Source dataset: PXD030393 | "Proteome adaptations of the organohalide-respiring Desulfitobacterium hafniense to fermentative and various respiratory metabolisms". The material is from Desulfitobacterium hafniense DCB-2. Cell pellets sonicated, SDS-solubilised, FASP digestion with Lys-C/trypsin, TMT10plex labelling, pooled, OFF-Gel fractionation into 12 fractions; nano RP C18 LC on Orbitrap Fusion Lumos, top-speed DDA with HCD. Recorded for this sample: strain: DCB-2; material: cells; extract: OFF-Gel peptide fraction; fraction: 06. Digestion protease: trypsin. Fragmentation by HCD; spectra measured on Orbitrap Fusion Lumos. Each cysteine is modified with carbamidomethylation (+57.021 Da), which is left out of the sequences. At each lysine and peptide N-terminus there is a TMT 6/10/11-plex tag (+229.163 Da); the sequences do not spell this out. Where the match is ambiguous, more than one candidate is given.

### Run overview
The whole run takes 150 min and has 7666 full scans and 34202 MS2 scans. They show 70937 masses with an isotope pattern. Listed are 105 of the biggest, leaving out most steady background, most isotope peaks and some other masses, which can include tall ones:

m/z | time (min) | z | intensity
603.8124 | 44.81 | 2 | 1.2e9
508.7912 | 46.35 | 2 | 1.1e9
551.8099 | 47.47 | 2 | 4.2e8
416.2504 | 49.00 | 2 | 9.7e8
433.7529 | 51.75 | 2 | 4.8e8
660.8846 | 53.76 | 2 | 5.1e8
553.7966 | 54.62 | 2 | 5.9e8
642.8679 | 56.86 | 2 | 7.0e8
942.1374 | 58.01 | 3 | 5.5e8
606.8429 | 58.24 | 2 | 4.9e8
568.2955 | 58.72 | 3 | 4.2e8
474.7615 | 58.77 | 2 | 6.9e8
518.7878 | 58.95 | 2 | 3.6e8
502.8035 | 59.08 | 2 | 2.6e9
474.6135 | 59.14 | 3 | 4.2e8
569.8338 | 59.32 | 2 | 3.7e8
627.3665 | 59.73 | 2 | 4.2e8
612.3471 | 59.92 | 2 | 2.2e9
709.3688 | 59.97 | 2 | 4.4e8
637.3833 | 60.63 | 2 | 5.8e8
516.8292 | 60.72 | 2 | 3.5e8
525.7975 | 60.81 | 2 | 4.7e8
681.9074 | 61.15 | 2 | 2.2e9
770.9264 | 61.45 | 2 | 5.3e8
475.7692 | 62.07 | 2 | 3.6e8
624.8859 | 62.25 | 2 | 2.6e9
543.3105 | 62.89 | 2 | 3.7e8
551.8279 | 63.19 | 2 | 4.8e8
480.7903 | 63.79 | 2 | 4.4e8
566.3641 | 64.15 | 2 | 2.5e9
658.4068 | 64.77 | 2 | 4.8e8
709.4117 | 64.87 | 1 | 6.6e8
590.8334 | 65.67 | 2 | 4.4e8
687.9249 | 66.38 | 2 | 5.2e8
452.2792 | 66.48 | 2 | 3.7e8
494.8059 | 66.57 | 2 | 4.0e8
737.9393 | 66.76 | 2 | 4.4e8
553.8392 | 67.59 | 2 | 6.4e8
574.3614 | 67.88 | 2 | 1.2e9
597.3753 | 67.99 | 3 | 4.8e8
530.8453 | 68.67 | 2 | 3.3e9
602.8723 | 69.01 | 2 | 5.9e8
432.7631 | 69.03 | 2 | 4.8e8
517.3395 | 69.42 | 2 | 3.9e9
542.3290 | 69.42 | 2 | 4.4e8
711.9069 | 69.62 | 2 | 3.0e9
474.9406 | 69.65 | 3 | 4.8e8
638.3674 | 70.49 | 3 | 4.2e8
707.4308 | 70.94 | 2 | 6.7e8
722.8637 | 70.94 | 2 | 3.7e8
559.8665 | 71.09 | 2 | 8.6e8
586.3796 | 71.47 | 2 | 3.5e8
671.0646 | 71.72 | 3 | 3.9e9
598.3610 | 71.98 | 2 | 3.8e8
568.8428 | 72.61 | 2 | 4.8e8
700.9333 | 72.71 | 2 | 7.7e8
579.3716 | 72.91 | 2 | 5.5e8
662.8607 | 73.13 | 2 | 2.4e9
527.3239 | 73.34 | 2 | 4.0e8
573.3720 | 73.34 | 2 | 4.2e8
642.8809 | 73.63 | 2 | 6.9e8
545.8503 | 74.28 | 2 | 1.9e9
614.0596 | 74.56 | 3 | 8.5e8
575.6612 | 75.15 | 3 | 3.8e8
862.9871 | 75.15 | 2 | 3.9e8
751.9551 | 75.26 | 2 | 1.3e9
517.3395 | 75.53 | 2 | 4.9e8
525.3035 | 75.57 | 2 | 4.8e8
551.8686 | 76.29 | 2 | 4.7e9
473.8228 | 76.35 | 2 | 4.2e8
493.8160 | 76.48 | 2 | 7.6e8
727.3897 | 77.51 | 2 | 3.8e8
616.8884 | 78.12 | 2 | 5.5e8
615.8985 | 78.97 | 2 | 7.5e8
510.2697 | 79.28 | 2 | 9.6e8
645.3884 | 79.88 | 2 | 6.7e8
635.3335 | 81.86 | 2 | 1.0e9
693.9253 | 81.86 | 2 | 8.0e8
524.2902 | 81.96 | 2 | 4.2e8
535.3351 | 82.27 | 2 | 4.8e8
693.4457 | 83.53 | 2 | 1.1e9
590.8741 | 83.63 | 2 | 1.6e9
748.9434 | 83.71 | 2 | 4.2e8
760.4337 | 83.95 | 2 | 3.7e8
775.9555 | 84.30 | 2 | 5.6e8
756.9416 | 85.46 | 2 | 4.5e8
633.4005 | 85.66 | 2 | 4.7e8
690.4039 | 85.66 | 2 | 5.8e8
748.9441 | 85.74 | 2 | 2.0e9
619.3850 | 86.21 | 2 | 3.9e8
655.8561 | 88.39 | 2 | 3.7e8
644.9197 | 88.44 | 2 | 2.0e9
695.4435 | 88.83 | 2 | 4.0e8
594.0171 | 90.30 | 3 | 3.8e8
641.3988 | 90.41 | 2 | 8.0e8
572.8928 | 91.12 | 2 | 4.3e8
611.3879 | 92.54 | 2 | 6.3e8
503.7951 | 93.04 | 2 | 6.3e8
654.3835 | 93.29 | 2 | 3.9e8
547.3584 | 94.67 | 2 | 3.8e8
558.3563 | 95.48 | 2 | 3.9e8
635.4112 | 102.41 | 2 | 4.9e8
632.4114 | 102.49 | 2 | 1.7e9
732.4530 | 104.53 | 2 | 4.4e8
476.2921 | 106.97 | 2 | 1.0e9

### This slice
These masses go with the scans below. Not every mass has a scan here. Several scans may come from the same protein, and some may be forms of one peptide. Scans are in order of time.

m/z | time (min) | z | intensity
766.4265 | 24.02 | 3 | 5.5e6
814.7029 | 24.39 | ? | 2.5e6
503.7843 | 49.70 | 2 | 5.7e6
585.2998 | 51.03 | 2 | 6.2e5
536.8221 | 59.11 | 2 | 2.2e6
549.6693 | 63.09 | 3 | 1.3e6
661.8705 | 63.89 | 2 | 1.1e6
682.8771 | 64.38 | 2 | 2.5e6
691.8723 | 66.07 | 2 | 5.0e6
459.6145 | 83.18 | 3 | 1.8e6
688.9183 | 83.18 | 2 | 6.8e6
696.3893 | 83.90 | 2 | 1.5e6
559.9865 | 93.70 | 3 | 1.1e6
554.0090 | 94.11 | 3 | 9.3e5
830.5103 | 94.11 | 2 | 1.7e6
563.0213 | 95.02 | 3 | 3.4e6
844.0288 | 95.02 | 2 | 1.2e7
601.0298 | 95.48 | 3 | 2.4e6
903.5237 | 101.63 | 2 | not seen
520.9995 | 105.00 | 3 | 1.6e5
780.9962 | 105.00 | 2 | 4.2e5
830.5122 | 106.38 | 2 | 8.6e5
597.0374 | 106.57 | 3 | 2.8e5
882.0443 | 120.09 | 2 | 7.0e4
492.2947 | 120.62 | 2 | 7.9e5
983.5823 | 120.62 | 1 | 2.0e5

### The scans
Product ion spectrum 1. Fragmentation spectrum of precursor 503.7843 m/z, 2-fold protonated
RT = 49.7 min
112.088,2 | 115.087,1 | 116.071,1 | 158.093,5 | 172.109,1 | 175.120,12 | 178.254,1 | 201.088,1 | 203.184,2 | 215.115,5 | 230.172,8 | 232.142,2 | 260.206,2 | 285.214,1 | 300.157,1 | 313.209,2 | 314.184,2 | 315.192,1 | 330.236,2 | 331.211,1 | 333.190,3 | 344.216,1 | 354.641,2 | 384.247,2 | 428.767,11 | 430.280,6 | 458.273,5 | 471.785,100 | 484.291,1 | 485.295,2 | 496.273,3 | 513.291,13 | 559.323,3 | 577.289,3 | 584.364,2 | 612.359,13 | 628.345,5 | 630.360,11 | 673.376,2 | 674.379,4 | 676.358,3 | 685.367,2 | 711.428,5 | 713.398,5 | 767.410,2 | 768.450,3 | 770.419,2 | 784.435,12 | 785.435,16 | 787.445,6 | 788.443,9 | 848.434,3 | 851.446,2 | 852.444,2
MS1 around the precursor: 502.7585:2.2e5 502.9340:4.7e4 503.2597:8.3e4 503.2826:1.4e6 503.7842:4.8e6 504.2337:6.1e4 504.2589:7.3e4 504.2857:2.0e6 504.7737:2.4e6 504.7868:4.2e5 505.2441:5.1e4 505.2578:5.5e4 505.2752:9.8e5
Candidates:
  M(+15.99)AEVVGR (secure, 99%)
Annotated peaks:
112.088  Imm-R-17
158.093  y1-17
175.120  y1
215.115  y2-17
230.172  intact tag
232.142  y2
314.184  y3-17
331.211  y3
384.247  b2-64
430.280  y4
471.785  p-64^2
513.291  b3-64
559.323  y5
577.289  b3
612.359  b4-64
630.360  y6
676.358  b4
711.428  b5-64
768.450  b6-64

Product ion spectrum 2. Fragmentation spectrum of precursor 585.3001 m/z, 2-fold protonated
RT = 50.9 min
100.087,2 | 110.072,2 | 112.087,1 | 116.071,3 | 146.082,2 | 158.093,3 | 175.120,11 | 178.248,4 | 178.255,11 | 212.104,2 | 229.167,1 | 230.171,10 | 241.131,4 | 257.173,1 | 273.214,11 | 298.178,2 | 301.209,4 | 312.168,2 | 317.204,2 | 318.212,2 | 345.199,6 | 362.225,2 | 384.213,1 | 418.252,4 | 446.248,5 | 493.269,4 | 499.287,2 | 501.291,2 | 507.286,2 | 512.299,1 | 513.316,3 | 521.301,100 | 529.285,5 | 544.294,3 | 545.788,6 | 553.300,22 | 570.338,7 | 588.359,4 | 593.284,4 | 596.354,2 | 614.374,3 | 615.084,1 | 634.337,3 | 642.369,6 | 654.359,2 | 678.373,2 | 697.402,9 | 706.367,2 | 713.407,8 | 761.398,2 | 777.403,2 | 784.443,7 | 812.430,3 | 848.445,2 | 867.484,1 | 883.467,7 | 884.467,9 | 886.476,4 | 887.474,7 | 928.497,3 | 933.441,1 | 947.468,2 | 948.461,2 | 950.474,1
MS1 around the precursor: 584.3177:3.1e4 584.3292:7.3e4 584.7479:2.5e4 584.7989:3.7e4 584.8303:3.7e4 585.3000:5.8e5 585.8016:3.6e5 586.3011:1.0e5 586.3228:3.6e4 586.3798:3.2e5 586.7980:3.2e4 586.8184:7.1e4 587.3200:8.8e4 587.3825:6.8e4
Candidates:
  DTM(+15.99)IAAM(+15.99)R (probable, 90%)
Annotated peaks:
112.087  Imm-R-17
158.093  y1-17
175.120  y1
230.171  intact tag
317.204  a1
345.199  b1
418.252  a2
446.248  b2
513.316  y5-64
529.285  b3-64
553.300  p-64^2
593.284  b3
642.369  b4-64
678.373  a4
706.367  b4
713.407  b5-64
761.398  y7-64
777.403  b5
784.443  b6-64
848.445  b6

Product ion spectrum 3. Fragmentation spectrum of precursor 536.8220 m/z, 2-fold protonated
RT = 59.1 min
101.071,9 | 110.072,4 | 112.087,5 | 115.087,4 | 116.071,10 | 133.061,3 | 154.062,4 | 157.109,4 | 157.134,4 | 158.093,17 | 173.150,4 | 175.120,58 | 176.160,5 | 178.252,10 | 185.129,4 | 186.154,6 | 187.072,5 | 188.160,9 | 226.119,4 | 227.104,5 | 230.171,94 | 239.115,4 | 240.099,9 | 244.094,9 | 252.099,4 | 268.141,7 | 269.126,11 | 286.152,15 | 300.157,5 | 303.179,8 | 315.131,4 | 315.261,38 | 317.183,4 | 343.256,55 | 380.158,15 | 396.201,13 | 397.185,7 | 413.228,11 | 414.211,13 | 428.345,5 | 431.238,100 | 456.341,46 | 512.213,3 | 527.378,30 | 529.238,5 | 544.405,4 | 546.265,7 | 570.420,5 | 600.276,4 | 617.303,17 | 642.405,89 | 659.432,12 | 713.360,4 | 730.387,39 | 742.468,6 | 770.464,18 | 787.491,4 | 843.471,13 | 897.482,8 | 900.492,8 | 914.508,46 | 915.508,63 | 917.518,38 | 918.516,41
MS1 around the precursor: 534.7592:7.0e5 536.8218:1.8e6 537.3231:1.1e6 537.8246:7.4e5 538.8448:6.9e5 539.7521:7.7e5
Candidates:
  IIADQQR (secure, 99%)
Annotated peaks:
101.071  Imm-Q
112.087  Imm-R-17
157.109  y1-18
157.134  int. IA-28
158.093  y1-17
175.120  y1
185.129  int. IA
187.072  int. AD
230.171  intact tag
244.094  int. DQ
286.152  y2-17
300.157  int. IAD
303.179  y2
315.131  int. ADQ
315.261  a1
343.256  b1
413.228  y3-18
414.211  y3-17
428.345  a2
431.238  y3
456.341  b2
527.378  b3
529.238  y4-17
546.265  y4
600.276  y5-17
617.303  y5
642.405  b4
713.360  y6-17
730.387  y6
742.468  a5
770.464  b5

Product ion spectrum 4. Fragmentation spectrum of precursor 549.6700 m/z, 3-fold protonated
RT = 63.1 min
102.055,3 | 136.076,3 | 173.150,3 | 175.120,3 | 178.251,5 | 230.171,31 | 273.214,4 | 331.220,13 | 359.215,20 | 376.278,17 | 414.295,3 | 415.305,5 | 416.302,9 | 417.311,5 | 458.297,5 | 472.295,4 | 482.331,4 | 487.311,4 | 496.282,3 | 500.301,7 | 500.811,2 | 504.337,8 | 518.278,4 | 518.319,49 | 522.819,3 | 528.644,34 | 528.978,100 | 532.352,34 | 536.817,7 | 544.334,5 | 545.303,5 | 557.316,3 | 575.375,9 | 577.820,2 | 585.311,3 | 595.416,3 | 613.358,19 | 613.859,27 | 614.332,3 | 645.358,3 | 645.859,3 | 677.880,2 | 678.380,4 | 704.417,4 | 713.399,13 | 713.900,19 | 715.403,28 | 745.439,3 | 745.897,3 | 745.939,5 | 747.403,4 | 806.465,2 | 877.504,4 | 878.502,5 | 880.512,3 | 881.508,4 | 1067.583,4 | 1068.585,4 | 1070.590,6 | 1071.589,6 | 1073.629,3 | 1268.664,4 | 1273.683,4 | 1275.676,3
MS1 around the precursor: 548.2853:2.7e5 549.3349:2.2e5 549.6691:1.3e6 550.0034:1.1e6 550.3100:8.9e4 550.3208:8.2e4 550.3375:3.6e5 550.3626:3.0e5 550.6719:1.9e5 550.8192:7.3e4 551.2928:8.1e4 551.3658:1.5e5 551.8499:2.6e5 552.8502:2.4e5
Candidates:
  RILTTEEAQK (probable, 90%)
Annotated peaks:
102.055  Imm-E
230.171  intact tag
376.278  y1
472.295  b6^2
482.331  b2-17
487.311  y2-17
504.337  y2
518.278  y7^2
536.817  b7^2
575.375  y3
595.416  b3-17
704.417  y4

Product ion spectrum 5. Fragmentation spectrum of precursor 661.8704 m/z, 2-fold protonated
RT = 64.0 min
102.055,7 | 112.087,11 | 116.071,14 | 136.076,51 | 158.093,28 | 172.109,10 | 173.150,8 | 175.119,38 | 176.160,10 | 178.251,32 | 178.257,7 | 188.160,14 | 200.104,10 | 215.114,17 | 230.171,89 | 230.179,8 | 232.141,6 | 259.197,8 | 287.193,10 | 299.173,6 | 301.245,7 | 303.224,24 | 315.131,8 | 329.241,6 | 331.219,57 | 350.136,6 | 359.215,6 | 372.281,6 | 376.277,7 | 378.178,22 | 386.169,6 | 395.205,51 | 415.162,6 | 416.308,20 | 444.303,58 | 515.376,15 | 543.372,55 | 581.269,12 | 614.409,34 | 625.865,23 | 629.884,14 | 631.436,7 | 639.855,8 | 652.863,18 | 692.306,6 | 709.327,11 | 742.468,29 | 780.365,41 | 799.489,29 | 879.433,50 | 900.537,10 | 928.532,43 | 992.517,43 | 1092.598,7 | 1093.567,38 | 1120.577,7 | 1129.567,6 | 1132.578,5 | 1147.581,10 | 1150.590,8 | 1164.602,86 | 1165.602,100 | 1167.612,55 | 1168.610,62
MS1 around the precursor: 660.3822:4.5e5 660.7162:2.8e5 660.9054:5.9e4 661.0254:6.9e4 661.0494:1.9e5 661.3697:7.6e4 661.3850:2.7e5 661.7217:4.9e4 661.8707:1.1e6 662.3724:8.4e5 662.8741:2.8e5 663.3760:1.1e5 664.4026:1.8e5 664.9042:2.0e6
Candidates:
  TIVAQGEYGR (secure, 99%)
Annotated peaks:
102.055  Imm-E
112.087  Imm-R-17
136.076  Imm-Y
158.093  y1-17
172.109  int. AQ-28
175.119  y1
200.104  int. AQ
215.114  y2-17
230.171  intact tag
232.141  y2
299.173  int. VAQ
303.224  a1
315.131  int. QGE
331.219  b1
350.136  int. GEY
378.178  y3-17
386.169  int. AQGE
395.205  y3
416.308  a2
444.303  b2
515.376  a3
543.372  b3
581.269  y5
614.409  b4
652.863  p-18^2
692.306  y6-17
709.327  y6
742.468  b5
780.365  y7
799.489  b6
879.433  y8
900.537  a7
928.532  b7
992.517  y9

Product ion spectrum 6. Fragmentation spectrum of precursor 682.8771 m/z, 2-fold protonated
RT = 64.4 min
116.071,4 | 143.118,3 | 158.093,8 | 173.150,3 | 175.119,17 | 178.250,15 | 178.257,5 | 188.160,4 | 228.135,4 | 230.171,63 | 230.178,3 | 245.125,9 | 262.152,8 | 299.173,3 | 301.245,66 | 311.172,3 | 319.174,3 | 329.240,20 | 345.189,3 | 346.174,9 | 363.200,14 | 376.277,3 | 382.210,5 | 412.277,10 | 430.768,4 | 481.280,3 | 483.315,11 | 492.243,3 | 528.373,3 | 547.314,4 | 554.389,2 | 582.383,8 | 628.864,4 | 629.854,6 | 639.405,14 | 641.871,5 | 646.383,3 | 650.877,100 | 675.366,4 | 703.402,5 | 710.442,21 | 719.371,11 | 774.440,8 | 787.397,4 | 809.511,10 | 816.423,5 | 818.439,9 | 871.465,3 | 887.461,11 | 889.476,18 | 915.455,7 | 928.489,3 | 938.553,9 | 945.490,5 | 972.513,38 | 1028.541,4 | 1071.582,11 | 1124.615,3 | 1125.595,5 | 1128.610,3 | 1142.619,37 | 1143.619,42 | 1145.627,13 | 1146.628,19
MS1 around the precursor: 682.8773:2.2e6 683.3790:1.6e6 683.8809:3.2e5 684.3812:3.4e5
Candidates:
  VM(+15.99)AVGAVETSR (secure, 99%)
Annotated peaks:
158.093  y1-17
175.119  y1
228.135  int. AVG
230.171  intact tag
245.125  y2-17
262.152  y2
299.173  int. AVGA
301.245  a1
329.240  b1
345.189  y3-18
346.174  y3-17
363.200  y3
412.277  b2-64
483.315  b3-64
492.243  y4
547.314  b3
582.383  b4-64
639.405  b5-64
646.383  b4
650.877  p-64^2
703.402  b5
710.442  b6-64
719.371  y7
774.440  b6
809.511  b7-64
818.439  y8
871.465  y9-18
889.476  y9
938.553  b8-64
972.513  y10-64

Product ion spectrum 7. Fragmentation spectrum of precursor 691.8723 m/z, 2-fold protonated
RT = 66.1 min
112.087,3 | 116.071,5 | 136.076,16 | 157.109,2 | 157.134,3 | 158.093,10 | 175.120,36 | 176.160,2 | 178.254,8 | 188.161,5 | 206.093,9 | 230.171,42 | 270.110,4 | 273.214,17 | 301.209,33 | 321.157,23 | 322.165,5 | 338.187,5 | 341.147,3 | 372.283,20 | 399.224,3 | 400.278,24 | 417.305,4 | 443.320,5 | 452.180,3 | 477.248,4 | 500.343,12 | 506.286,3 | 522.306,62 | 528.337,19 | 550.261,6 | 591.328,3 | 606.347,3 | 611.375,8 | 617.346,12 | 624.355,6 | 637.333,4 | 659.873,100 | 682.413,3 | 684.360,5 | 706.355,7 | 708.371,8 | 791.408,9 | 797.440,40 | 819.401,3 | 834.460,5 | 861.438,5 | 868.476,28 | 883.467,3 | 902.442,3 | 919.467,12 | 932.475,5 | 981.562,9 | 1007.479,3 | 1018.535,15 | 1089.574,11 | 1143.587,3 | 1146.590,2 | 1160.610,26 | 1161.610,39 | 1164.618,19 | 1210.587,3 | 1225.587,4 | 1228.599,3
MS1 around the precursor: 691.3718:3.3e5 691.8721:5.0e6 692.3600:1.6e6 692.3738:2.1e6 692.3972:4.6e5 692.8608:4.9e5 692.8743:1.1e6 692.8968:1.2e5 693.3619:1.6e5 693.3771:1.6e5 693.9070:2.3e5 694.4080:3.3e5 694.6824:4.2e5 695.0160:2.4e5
Candidates:
  AVQM(+15.99)ADAIYR (secure, 99%)
Annotated peaks:
112.087  Imm-R-17
136.076  Imm-Y
157.109  y1-18
158.093  y1-17
175.120  y1
230.171  intact tag
273.214  a1
301.209  b1
321.157  y2-17
338.187  y2
372.283  a2
400.278  b2
500.343  a3
522.306  y4
528.337  b3
611.375  b4-64
637.333  y5
659.873  p-64^2
682.413  b5-64
708.371  y6
791.408  y7-64
797.440  b6-64
861.438  b6
868.476  b7-64
919.467  y8-64
932.475  b7
981.562  b8-64
1018.535  y9-64

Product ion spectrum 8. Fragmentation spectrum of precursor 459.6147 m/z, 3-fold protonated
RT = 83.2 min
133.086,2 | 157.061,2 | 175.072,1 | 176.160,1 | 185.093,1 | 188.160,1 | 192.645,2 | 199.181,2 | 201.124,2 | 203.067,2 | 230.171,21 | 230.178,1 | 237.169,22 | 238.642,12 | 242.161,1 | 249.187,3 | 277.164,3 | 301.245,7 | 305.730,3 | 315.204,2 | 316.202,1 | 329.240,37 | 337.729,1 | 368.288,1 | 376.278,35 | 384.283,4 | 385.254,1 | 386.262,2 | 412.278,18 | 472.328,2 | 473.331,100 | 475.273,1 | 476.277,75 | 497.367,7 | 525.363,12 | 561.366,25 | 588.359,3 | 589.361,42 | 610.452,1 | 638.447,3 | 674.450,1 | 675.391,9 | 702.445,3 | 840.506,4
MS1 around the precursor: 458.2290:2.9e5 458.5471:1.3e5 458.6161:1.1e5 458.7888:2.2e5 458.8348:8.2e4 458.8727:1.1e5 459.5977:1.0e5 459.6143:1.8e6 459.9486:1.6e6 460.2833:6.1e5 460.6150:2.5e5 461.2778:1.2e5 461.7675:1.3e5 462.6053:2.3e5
Candidates:
  VM(+15.99)LISDPK (secure, 99%)
Annotated peaks:
175.072  int. SD-28
201.124  int. IS
203.067  int. SD
230.171  intact tag
237.169  y2^2
301.245  a1
329.240  b1
376.278  y1
412.278  b2-64
473.331  y2
476.277  b2
525.363  b3-64
561.366  a3
588.359  y3
589.361  b3
638.447  b4-64
674.450  a4
675.391  y4
702.445  b4
840.506  b6-64

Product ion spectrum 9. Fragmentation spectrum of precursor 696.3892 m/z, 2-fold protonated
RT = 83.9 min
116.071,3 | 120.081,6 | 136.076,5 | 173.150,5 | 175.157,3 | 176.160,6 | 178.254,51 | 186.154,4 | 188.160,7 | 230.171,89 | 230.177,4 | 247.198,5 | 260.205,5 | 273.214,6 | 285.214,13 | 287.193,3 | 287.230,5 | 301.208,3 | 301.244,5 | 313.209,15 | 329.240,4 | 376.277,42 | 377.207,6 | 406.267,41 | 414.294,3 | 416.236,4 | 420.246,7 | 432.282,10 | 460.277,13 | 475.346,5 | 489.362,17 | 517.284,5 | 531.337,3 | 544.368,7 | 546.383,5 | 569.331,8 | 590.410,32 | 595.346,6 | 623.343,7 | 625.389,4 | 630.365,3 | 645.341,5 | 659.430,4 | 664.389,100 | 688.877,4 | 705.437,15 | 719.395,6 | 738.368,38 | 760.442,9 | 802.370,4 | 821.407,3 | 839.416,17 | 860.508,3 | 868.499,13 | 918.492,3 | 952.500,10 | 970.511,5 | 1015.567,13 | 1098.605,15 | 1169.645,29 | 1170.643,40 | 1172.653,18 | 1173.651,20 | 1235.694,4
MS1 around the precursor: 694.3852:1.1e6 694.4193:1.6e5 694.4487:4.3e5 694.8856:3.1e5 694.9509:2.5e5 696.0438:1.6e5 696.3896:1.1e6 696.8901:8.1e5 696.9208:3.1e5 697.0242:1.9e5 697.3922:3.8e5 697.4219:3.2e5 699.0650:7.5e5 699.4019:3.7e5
Candidates:
  M(+15.99)FYDTLK (secure, 99%)
Annotated peaks:
120.081  Imm-F
136.076  Imm-Y
230.171  intact tag
376.277  y1
377.207  b1
460.277  b2-64
489.362  y2
590.410  y3
623.343  b3-64
664.389  p-64^2
705.437  y4
738.368  b4-64
802.370  b4
839.416  b5-64
868.499  y5
952.500  b6-64
1015.567  y6

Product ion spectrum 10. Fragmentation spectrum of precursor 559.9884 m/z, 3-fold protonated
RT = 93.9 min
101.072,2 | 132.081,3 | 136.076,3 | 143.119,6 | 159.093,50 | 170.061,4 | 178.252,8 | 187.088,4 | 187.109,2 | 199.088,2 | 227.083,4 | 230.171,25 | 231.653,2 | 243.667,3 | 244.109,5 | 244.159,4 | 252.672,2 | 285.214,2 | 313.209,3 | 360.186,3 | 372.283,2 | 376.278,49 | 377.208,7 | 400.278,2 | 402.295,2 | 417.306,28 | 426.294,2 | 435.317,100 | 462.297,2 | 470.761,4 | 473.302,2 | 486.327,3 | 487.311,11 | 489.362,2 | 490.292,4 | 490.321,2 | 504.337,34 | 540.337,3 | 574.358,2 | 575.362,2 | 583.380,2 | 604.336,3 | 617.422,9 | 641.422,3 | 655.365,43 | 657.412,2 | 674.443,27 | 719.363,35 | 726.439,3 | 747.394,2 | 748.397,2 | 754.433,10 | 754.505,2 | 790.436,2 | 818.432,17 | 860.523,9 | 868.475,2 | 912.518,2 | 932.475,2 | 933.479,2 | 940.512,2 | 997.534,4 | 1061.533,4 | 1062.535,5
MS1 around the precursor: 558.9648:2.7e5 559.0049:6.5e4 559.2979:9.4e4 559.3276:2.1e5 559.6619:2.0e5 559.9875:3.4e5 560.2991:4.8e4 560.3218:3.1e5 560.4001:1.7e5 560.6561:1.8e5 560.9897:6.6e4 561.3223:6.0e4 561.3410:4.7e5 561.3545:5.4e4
Candidates:
  M(+15.99)INDVWGLQK (secure, 99%)
Annotated peaks:
101.072  Imm-Q
159.093  Imm-W
230.171  intact tag
244.109  int. WG
244.159  y2-17^2
252.672  y2^2
376.278  y1
377.208  b1
426.294  b2-64
462.297  a2
486.327  y2-18
487.311  y2-17
490.292  b2
504.337  y2
540.337  b3-64
604.336  b3
617.422  y3
655.365  b4-64
657.412  y4-17
674.443  y4
719.363  b4
754.433  b5-64
790.436  a5
818.432  b5
860.523  y5
940.512  b6-64
997.534  b7-64
1061.533  b7
1062.535  b7 13C

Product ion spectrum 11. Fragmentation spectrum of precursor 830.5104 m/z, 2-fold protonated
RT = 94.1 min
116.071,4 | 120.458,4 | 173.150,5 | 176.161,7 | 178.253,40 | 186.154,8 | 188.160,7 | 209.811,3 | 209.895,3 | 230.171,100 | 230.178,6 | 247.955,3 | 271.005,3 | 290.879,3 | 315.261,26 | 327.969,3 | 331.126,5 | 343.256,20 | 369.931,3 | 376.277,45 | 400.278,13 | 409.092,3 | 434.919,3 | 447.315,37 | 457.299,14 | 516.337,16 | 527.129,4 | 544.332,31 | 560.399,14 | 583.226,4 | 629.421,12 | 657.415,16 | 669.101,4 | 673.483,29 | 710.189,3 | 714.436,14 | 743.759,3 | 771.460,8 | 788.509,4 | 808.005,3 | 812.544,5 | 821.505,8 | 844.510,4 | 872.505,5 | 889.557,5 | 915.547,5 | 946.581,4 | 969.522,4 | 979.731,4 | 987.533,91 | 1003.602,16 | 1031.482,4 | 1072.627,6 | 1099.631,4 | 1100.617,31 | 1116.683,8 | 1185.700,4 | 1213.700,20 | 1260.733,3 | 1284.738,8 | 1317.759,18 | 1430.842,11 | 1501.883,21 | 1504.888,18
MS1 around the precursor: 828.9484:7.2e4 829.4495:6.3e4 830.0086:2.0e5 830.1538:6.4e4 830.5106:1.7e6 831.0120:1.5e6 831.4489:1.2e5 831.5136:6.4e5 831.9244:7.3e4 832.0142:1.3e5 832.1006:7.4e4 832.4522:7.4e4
Candidates:
  LGGSLGGTDIIAK (secure, 99%)
Annotated peaks:
230.171  intact tag
315.261  a1
331.126  int. GGTD
343.256  b1
376.277  y1
400.278  b2
447.315  y2
457.299  b3
516.337  a4
544.332  b4
560.399  y3
629.421  a5
657.415  b5
673.483  y4
714.436  b6
771.460  b7
788.509  y5
821.505  p-18^2
844.510  a8
872.505  b8
889.557  y6
946.581  y7
969.522  b9-18
987.533  b9
1003.602  y8
1072.627  a10
1100.617  b10
1116.683  y9
1185.700  y10-18
1213.700  b11
1260.733  y11
1284.738  b12
1317.759  y12

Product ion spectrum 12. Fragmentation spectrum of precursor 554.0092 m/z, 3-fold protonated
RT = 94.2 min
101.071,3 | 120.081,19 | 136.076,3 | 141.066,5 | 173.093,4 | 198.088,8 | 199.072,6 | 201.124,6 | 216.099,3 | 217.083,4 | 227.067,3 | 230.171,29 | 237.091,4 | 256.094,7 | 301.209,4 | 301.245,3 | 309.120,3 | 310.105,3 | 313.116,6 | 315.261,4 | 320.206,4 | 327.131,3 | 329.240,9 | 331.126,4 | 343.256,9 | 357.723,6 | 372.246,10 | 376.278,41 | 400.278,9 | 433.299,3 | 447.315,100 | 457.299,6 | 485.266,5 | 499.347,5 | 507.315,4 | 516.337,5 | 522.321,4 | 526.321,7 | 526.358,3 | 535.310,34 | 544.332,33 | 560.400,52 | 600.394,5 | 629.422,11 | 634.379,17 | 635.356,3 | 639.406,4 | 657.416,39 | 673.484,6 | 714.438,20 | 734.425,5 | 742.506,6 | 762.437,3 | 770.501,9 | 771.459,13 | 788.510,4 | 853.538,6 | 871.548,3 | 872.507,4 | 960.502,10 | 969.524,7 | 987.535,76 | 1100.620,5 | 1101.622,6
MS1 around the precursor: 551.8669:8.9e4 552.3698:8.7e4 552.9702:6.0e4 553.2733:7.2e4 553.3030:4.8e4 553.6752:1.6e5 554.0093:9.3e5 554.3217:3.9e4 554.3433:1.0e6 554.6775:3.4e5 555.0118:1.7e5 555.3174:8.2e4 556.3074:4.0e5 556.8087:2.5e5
The same neutral mass as scan 11, in a different charge state and at about the same time. Shared peaks include scan 11's b8, b9, b10, y1, y2, y3, y4 and y5.
Candidates:
  LGGSLGGTDIIAK (secure, 99%)
Annotated peaks:
198.088  int. GGT-18
199.072  int. TD-18
201.124  int. SL
216.099  int. GGT
217.083  int. TD
230.171  intact tag
315.261  a1
331.126  int. GGTD
343.256  b1
376.278  y1
400.278  b2
447.315  y2
457.299  b3
516.337  a4
526.321  b4-18
544.332  b4
560.400  y3
629.422  a5
639.406  b5-18
657.416  b5
673.484  y4
714.438  b6
770.501  y5-18
771.459  b7
788.510  y5
871.548  y6-18
872.507  b8
969.524  b9-18
987.535  b9
1100.620  b10
1101.622  b10 13C

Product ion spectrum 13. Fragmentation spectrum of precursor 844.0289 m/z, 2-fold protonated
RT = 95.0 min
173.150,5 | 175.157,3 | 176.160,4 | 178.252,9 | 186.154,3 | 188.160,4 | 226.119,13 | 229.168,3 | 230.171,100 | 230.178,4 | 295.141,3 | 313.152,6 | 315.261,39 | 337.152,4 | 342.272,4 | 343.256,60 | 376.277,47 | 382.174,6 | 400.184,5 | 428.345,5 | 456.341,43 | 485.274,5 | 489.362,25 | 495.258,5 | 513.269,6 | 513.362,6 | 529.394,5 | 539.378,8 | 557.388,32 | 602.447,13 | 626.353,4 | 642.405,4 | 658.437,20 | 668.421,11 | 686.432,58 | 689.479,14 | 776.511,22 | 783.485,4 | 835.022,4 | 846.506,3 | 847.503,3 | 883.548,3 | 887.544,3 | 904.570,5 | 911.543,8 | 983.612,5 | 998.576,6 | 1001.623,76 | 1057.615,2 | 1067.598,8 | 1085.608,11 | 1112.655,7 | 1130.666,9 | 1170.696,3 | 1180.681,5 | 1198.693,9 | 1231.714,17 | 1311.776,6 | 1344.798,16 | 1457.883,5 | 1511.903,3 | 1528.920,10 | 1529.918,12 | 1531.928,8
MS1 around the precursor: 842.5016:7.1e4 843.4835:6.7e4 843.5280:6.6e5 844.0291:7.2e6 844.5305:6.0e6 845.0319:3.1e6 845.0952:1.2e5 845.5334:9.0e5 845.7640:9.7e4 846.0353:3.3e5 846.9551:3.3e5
Candidates:
  ILTEPQSSLIK (secure, 99%)
Annotated peaks:
226.119  int. PQ
230.171  intact tag
295.141  int. PQS-18
313.152  int. PQS
315.261  a1
343.256  b1
376.277  y1
400.184  int. PQSS
428.345  a2
456.341  b2
489.362  y2
513.269  int. PQSSL
529.394  a3
539.378  b3-18
557.388  b3
602.447  y3
626.353  int. PQSSLI
658.437  a4
668.421  b4-18
686.432  b4
689.479  y4
776.511  y5
783.485  b5
835.022  p-18^2
883.548  a6
887.544  y6-17
904.570  y6
911.543  b6
983.612  y7-18
998.576  b7
1001.623  y7
1057.615  a8
1067.598  b8-18
1085.608  b8
1112.655  y8-18
1130.666  y8
1170.696  a9
1180.681  b9-18
1198.693  b9
1231.714  y9
1311.776  b10
1344.798  y10

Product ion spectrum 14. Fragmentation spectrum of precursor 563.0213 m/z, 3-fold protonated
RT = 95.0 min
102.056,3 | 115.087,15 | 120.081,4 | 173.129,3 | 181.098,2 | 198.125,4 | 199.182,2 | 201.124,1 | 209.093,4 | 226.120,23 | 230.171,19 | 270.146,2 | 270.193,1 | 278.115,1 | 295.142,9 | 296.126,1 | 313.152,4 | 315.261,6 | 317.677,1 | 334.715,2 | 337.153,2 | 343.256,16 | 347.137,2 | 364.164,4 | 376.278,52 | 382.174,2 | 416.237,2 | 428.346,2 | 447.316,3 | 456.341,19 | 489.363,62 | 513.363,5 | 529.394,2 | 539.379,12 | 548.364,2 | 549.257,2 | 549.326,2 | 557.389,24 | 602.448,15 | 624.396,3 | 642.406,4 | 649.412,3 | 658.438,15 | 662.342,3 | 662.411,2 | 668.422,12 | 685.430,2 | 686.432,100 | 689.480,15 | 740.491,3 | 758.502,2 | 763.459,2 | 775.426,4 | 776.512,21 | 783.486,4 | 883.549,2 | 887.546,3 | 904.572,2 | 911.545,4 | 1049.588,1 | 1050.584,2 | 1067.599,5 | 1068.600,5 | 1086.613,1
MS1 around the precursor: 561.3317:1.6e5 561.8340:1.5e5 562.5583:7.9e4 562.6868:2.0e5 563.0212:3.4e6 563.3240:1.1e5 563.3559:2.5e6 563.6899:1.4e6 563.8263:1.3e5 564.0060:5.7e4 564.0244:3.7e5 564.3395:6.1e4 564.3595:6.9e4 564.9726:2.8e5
The same neutral mass as scan 13, at another charge and at about the same time. Shared peaks include scan 13's b5, b6, y1, y2, y3, y4, y5 and y6.
Candidates:
  ILTEPQSSLIK (secure, 99%)
Annotated peaks:
102.056  Imm-E
173.129  int. SL-28
198.125  int. PQ-28
201.124  int. SL
226.120  int. PQ
230.171  intact tag
295.142  int. PQS-18
313.152  int. PQS
315.261  a1
343.256  b1
376.278  y1
428.346  a2
456.341  b2
489.363  y2
529.394  a3
539.379  b3-18
557.389  b3
602.448  y3
658.438  a4
668.422  b4-18
686.432  b4
689.480  y4
758.502  y5-18
776.512  y5
783.486  b5
883.549  a6
887.546  y6-17
904.572  y6
911.545  b6
1067.599  b8-18
1068.600  b8-18 13C

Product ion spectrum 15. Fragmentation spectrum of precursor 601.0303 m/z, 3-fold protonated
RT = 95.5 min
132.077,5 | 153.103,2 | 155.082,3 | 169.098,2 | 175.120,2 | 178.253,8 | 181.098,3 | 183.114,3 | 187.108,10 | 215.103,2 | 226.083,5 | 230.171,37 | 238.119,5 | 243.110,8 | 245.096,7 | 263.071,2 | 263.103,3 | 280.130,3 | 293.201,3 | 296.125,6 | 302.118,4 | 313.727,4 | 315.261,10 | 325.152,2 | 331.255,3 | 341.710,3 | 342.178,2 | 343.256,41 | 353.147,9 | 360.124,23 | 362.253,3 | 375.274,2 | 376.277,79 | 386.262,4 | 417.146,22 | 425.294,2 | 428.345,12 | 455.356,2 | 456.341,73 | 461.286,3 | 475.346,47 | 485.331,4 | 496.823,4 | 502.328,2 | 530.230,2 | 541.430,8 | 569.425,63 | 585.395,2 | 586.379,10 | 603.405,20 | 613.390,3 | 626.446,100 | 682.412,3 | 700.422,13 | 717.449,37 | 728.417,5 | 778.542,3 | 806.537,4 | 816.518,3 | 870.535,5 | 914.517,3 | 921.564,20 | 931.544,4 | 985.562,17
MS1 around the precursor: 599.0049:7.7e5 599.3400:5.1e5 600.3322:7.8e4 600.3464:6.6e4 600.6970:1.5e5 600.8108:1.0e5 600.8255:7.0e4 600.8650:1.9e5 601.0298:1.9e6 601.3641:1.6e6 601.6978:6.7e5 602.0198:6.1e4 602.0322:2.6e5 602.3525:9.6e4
Candidates:
  LIIGPM(+15.99)DVNQVK (secure, 99%)
Annotated peaks:
155.082  int. GP
187.108  int. DV-28
215.103  int. DV
230.171  intact tag
243.110  int. NQ
245.096  int. PM(+15.99)
263.071  int. M(+15.99)D
302.118  int. GPM(+15.99)
315.261  a1
342.178  int. VNQ
343.256  b1
360.124  int. PM(+15.99)D
376.277  y1
417.146  int. GPM(+15.99)D
428.345  a2
456.341  b2
475.346  y2
541.430  a3
569.425  b3
585.395  y3-18
586.379  y3-17
603.405  y3
626.446  b4
700.422  y4-17
717.449  y4
806.537  b6-64
816.518  y5
870.535  b6
914.517  y6-17
921.564  b7-64
931.544  y6
985.562  b7

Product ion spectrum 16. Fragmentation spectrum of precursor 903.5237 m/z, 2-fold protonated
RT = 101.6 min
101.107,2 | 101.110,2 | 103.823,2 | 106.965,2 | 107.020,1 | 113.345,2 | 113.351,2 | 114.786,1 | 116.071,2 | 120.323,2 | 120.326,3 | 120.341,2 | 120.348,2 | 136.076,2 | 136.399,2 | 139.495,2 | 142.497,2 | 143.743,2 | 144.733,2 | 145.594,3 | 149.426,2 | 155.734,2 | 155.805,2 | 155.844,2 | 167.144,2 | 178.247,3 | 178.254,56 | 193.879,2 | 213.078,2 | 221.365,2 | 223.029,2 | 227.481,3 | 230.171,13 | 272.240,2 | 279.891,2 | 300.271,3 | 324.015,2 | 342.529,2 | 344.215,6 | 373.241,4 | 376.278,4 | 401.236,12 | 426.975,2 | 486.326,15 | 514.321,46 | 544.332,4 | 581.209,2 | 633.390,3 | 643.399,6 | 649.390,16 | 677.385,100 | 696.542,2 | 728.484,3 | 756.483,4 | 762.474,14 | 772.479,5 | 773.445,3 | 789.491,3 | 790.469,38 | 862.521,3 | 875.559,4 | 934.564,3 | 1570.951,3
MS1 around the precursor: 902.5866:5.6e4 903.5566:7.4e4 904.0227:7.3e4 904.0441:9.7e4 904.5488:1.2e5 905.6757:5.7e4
Candidates: no confident match

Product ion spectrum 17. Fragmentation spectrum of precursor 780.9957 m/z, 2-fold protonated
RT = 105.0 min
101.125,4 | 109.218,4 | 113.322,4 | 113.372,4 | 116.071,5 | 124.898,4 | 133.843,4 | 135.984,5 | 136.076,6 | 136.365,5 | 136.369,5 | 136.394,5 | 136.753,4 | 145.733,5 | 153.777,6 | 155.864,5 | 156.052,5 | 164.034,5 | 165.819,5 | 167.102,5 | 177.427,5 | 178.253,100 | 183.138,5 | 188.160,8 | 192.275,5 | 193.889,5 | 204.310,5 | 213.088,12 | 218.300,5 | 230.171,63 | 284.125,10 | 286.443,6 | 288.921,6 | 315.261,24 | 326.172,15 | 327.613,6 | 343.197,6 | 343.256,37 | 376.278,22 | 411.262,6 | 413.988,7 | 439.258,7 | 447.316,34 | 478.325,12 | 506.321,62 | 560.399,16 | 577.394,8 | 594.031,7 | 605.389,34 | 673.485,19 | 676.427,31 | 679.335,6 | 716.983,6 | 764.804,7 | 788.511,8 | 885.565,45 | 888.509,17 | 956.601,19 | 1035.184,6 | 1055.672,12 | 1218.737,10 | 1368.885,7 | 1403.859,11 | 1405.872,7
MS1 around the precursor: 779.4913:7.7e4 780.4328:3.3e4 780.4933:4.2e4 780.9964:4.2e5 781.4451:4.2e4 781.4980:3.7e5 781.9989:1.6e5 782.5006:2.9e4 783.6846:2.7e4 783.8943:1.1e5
Candidates:
  LYVAPDLIAK (secure, 99%)
Annotated peaks:
136.076  Imm-Y
213.088  int. PD
230.171  intact tag
284.125  int. APD
315.261  a1
326.172  int. PDL
343.256  b1
376.278  y1
439.258  int. PDLI
447.316  y2
478.325  a2
506.321  b2
560.399  y3
577.394  a3
605.389  b3
673.485  y4
676.427  b4
788.511  y5
885.565  y6
888.509  b6
956.601  y7
1055.672  y8
1218.737  y9

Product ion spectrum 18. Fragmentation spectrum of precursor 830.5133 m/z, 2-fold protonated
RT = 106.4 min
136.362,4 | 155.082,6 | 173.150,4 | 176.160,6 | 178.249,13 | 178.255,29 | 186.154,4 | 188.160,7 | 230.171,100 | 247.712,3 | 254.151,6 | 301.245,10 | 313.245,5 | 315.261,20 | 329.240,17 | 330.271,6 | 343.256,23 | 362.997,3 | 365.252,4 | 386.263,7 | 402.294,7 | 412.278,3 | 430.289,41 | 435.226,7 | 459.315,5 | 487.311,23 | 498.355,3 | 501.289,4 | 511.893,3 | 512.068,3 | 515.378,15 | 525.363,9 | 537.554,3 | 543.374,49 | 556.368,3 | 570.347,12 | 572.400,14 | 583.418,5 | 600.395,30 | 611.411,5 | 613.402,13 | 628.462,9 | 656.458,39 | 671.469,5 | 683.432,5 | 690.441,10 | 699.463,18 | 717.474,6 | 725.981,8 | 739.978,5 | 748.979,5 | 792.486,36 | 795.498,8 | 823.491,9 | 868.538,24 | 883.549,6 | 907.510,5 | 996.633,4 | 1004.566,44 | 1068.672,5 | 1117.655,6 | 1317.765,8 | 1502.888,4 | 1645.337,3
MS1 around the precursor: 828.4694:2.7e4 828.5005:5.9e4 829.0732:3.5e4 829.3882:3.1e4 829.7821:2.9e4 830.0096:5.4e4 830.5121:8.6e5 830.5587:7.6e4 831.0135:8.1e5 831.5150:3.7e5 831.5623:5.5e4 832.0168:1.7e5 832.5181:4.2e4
Candidates: unknown

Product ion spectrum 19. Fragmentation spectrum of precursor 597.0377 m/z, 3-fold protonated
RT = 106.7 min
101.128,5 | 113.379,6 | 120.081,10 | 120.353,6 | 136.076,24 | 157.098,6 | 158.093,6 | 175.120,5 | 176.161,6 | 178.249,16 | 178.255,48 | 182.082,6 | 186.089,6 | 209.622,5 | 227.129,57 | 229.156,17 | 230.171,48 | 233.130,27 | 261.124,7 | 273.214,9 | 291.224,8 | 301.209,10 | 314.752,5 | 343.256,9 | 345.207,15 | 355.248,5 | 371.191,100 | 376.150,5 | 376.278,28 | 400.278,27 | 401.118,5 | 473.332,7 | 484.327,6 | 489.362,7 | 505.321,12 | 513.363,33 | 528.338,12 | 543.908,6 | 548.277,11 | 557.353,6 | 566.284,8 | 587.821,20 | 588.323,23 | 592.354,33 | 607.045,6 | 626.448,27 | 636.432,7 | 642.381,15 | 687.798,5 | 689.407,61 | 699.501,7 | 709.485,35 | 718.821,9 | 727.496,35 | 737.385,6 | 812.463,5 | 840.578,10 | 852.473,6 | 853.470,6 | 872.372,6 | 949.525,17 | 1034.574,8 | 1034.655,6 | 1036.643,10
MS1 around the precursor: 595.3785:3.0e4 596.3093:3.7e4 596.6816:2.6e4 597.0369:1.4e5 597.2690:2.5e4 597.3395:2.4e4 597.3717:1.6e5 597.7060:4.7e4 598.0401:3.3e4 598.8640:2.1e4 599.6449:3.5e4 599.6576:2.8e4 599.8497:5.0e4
Candidates:
  AVILTLPYPSEK (secure, 99%)
Annotated peaks:
136.076  Imm-Y
230.171  intact tag
273.214  a1
301.209  b1
345.207  y4^2
376.278  y1
400.278  b2
505.321  y2
513.363  b3
592.354  y3
626.448  b4
689.407  y4
699.501  a5
709.485  b5-18
727.496  b5
840.578  b6
852.473  y5
853.470  y5 13C
949.525  y6

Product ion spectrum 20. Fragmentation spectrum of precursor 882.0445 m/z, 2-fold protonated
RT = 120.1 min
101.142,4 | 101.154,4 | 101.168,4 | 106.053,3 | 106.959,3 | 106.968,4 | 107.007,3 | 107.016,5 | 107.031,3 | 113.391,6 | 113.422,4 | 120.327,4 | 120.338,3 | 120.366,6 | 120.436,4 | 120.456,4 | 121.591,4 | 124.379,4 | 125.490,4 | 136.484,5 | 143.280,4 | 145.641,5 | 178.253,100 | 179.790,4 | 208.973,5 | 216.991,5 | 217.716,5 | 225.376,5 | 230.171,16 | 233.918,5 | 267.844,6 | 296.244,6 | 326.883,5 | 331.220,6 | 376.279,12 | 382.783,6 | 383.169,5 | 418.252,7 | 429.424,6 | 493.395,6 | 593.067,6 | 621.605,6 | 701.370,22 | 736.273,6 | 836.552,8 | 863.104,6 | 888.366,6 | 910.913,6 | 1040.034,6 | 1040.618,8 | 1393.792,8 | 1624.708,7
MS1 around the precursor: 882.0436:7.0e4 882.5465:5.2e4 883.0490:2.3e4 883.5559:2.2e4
Candidates:
  TSPADLILFTVK (favoured, 80%)
Annotated peaks:
230.171  intact tag
331.220  b1
376.279  y1
418.252  b2
701.370  b5
836.552  y5
1040.618  b8

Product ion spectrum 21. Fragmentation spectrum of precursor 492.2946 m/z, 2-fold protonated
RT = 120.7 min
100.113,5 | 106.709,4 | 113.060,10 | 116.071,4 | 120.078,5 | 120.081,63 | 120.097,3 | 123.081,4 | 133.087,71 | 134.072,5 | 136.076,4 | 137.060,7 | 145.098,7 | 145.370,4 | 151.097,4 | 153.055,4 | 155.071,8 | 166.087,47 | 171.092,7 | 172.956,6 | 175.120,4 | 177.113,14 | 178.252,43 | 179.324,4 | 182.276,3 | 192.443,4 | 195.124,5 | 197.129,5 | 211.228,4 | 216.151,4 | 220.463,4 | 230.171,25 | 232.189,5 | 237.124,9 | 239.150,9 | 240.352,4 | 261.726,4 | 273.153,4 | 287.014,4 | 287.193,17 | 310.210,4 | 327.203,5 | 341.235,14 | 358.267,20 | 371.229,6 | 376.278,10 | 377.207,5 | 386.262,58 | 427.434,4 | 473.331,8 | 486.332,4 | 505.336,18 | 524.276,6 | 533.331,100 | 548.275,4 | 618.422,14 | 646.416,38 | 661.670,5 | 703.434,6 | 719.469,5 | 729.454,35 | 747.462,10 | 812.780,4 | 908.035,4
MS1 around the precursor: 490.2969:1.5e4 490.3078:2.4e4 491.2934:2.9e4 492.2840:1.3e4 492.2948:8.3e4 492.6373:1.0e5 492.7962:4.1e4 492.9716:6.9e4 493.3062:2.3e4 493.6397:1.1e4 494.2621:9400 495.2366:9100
Candidates:
  GVFLTAF (secure, 98%)
Annotated peaks:
120.081  Imm-F
166.087  y1
230.171  intact tag
237.124  y2
287.193  b1
358.267  a2
386.262  b2
505.336  a3
533.331  b3
618.422  a4
646.416  b4
719.469  a5
729.454  b5-18
747.462  b5

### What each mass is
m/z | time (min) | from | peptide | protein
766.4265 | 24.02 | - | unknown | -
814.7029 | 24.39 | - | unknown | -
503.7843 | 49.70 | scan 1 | M(+15.99)AEVVGR | Dihydropteroate synthase (B8FZD6)
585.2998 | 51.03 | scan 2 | DTM(+15.99)IAAM(+15.99)R | 2-dehydropantoate 2-reductase (B8G1D5)
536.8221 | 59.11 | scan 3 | IIADQQR | 2-dehydropantoate 2-reductase (B8G1D5)
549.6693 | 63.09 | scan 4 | RILTTEEAQK | hslU
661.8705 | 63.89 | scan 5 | TIVAQGEYGR | sbcD
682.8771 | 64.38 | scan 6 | VM(+15.99)AVGAVETSR | Phosphodiester glycosidase domain-containing protein (B8FX84)
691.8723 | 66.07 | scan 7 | AVQM(+15.99)ADAIYR | Dihydropteroate synthase (B8FZD6)
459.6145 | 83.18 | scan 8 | VM(+15.99)LISDPK | Phosphodiester glycosidase domain-containing protein (B8FX84)
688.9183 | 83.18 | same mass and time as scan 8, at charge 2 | VM(+15.99)LISDPK | Phosphodiester glycosidase domain-containing protein (B8FX84)
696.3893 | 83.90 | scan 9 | M(+15.99)FYDTLK | sbcD
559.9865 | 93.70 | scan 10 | M(+15.99)INDVWGLQK | Dihydropteroate synthase (B8FZD6)
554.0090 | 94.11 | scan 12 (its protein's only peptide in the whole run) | LGGSLGGTDIIAK | DUF2179 domain-containing protein (B8FXE1) (rests on one peptide)
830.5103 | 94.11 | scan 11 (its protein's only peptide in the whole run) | LGGSLGGTDIIAK | DUF2179 domain-containing protein (B8FXE1) (rests on one peptide)
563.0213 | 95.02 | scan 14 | ILTEPQSSLIK | hslU
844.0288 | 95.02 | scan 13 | ILTEPQSSLIK | hslU
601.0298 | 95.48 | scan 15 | LIIGPM(+15.99)DVNQVK | Phosphodiester glycosidase domain-containing protein (B8FX84)
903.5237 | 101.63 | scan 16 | unknown | -
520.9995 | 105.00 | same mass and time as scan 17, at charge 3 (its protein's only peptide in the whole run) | LYVAPDLIAK | SbsA Ig-like domain-containing protein (B8FPT5) (rests on one peptide)
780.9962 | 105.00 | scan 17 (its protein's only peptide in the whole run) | LYVAPDLIAK | SbsA Ig-like domain-containing protein (B8FPT5) (rests on one peptide)
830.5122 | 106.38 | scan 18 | unknown | -
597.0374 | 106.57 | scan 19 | AVILTLPYPSEK | sbcD
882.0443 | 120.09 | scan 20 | TSPADLILFTVK (uncertain) | 2-dehydropantoate 2-reductase (B8G1D5), if the peptide is right
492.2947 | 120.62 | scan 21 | GVFLTAF | Radical SAM domain protein (B8FTU8)
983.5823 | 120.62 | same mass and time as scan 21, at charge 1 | GVFLTAF | Radical SAM domain protein (B8FTU8)

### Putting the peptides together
- Scans 1, 7 and 10: 3 peptides of Dihydropteroate synthase (Dhaf_0151, B8FZD6). These scans cover residues 239-248, 252-258 and 388-397 of its 407 residues.
- Scans 2 and 3: 2 peptides of 2-dehydropantoate 2-reductase (Dhaf_3165, B8G1D5). These scans cover residues 33-39 and 215-222 of its 305 residues. Scan 20 may belong here too.
- Scans 4, 13 and 14: 2 peptides of ATP-dependent protease ATPase subunit HslU (hslU, B8FRG8). These scans cover residues 237-246 and 357-367 of its 458 residues.
- Scans 5, 9 and 19: 3 peptides of Nuclease SbcCD subunit D (sbcD, B8FW37). These scans cover residues 62-68, 111-120 and 140-151 of its 409 residues.
- Scans 6, 8 and 15: 3 peptides of Phosphodiester glycosidase domain-containing protein (Dhaf_2779, B8FX84). These scans cover residues 42-52, 111-118 and 196-207 of its 322 residues.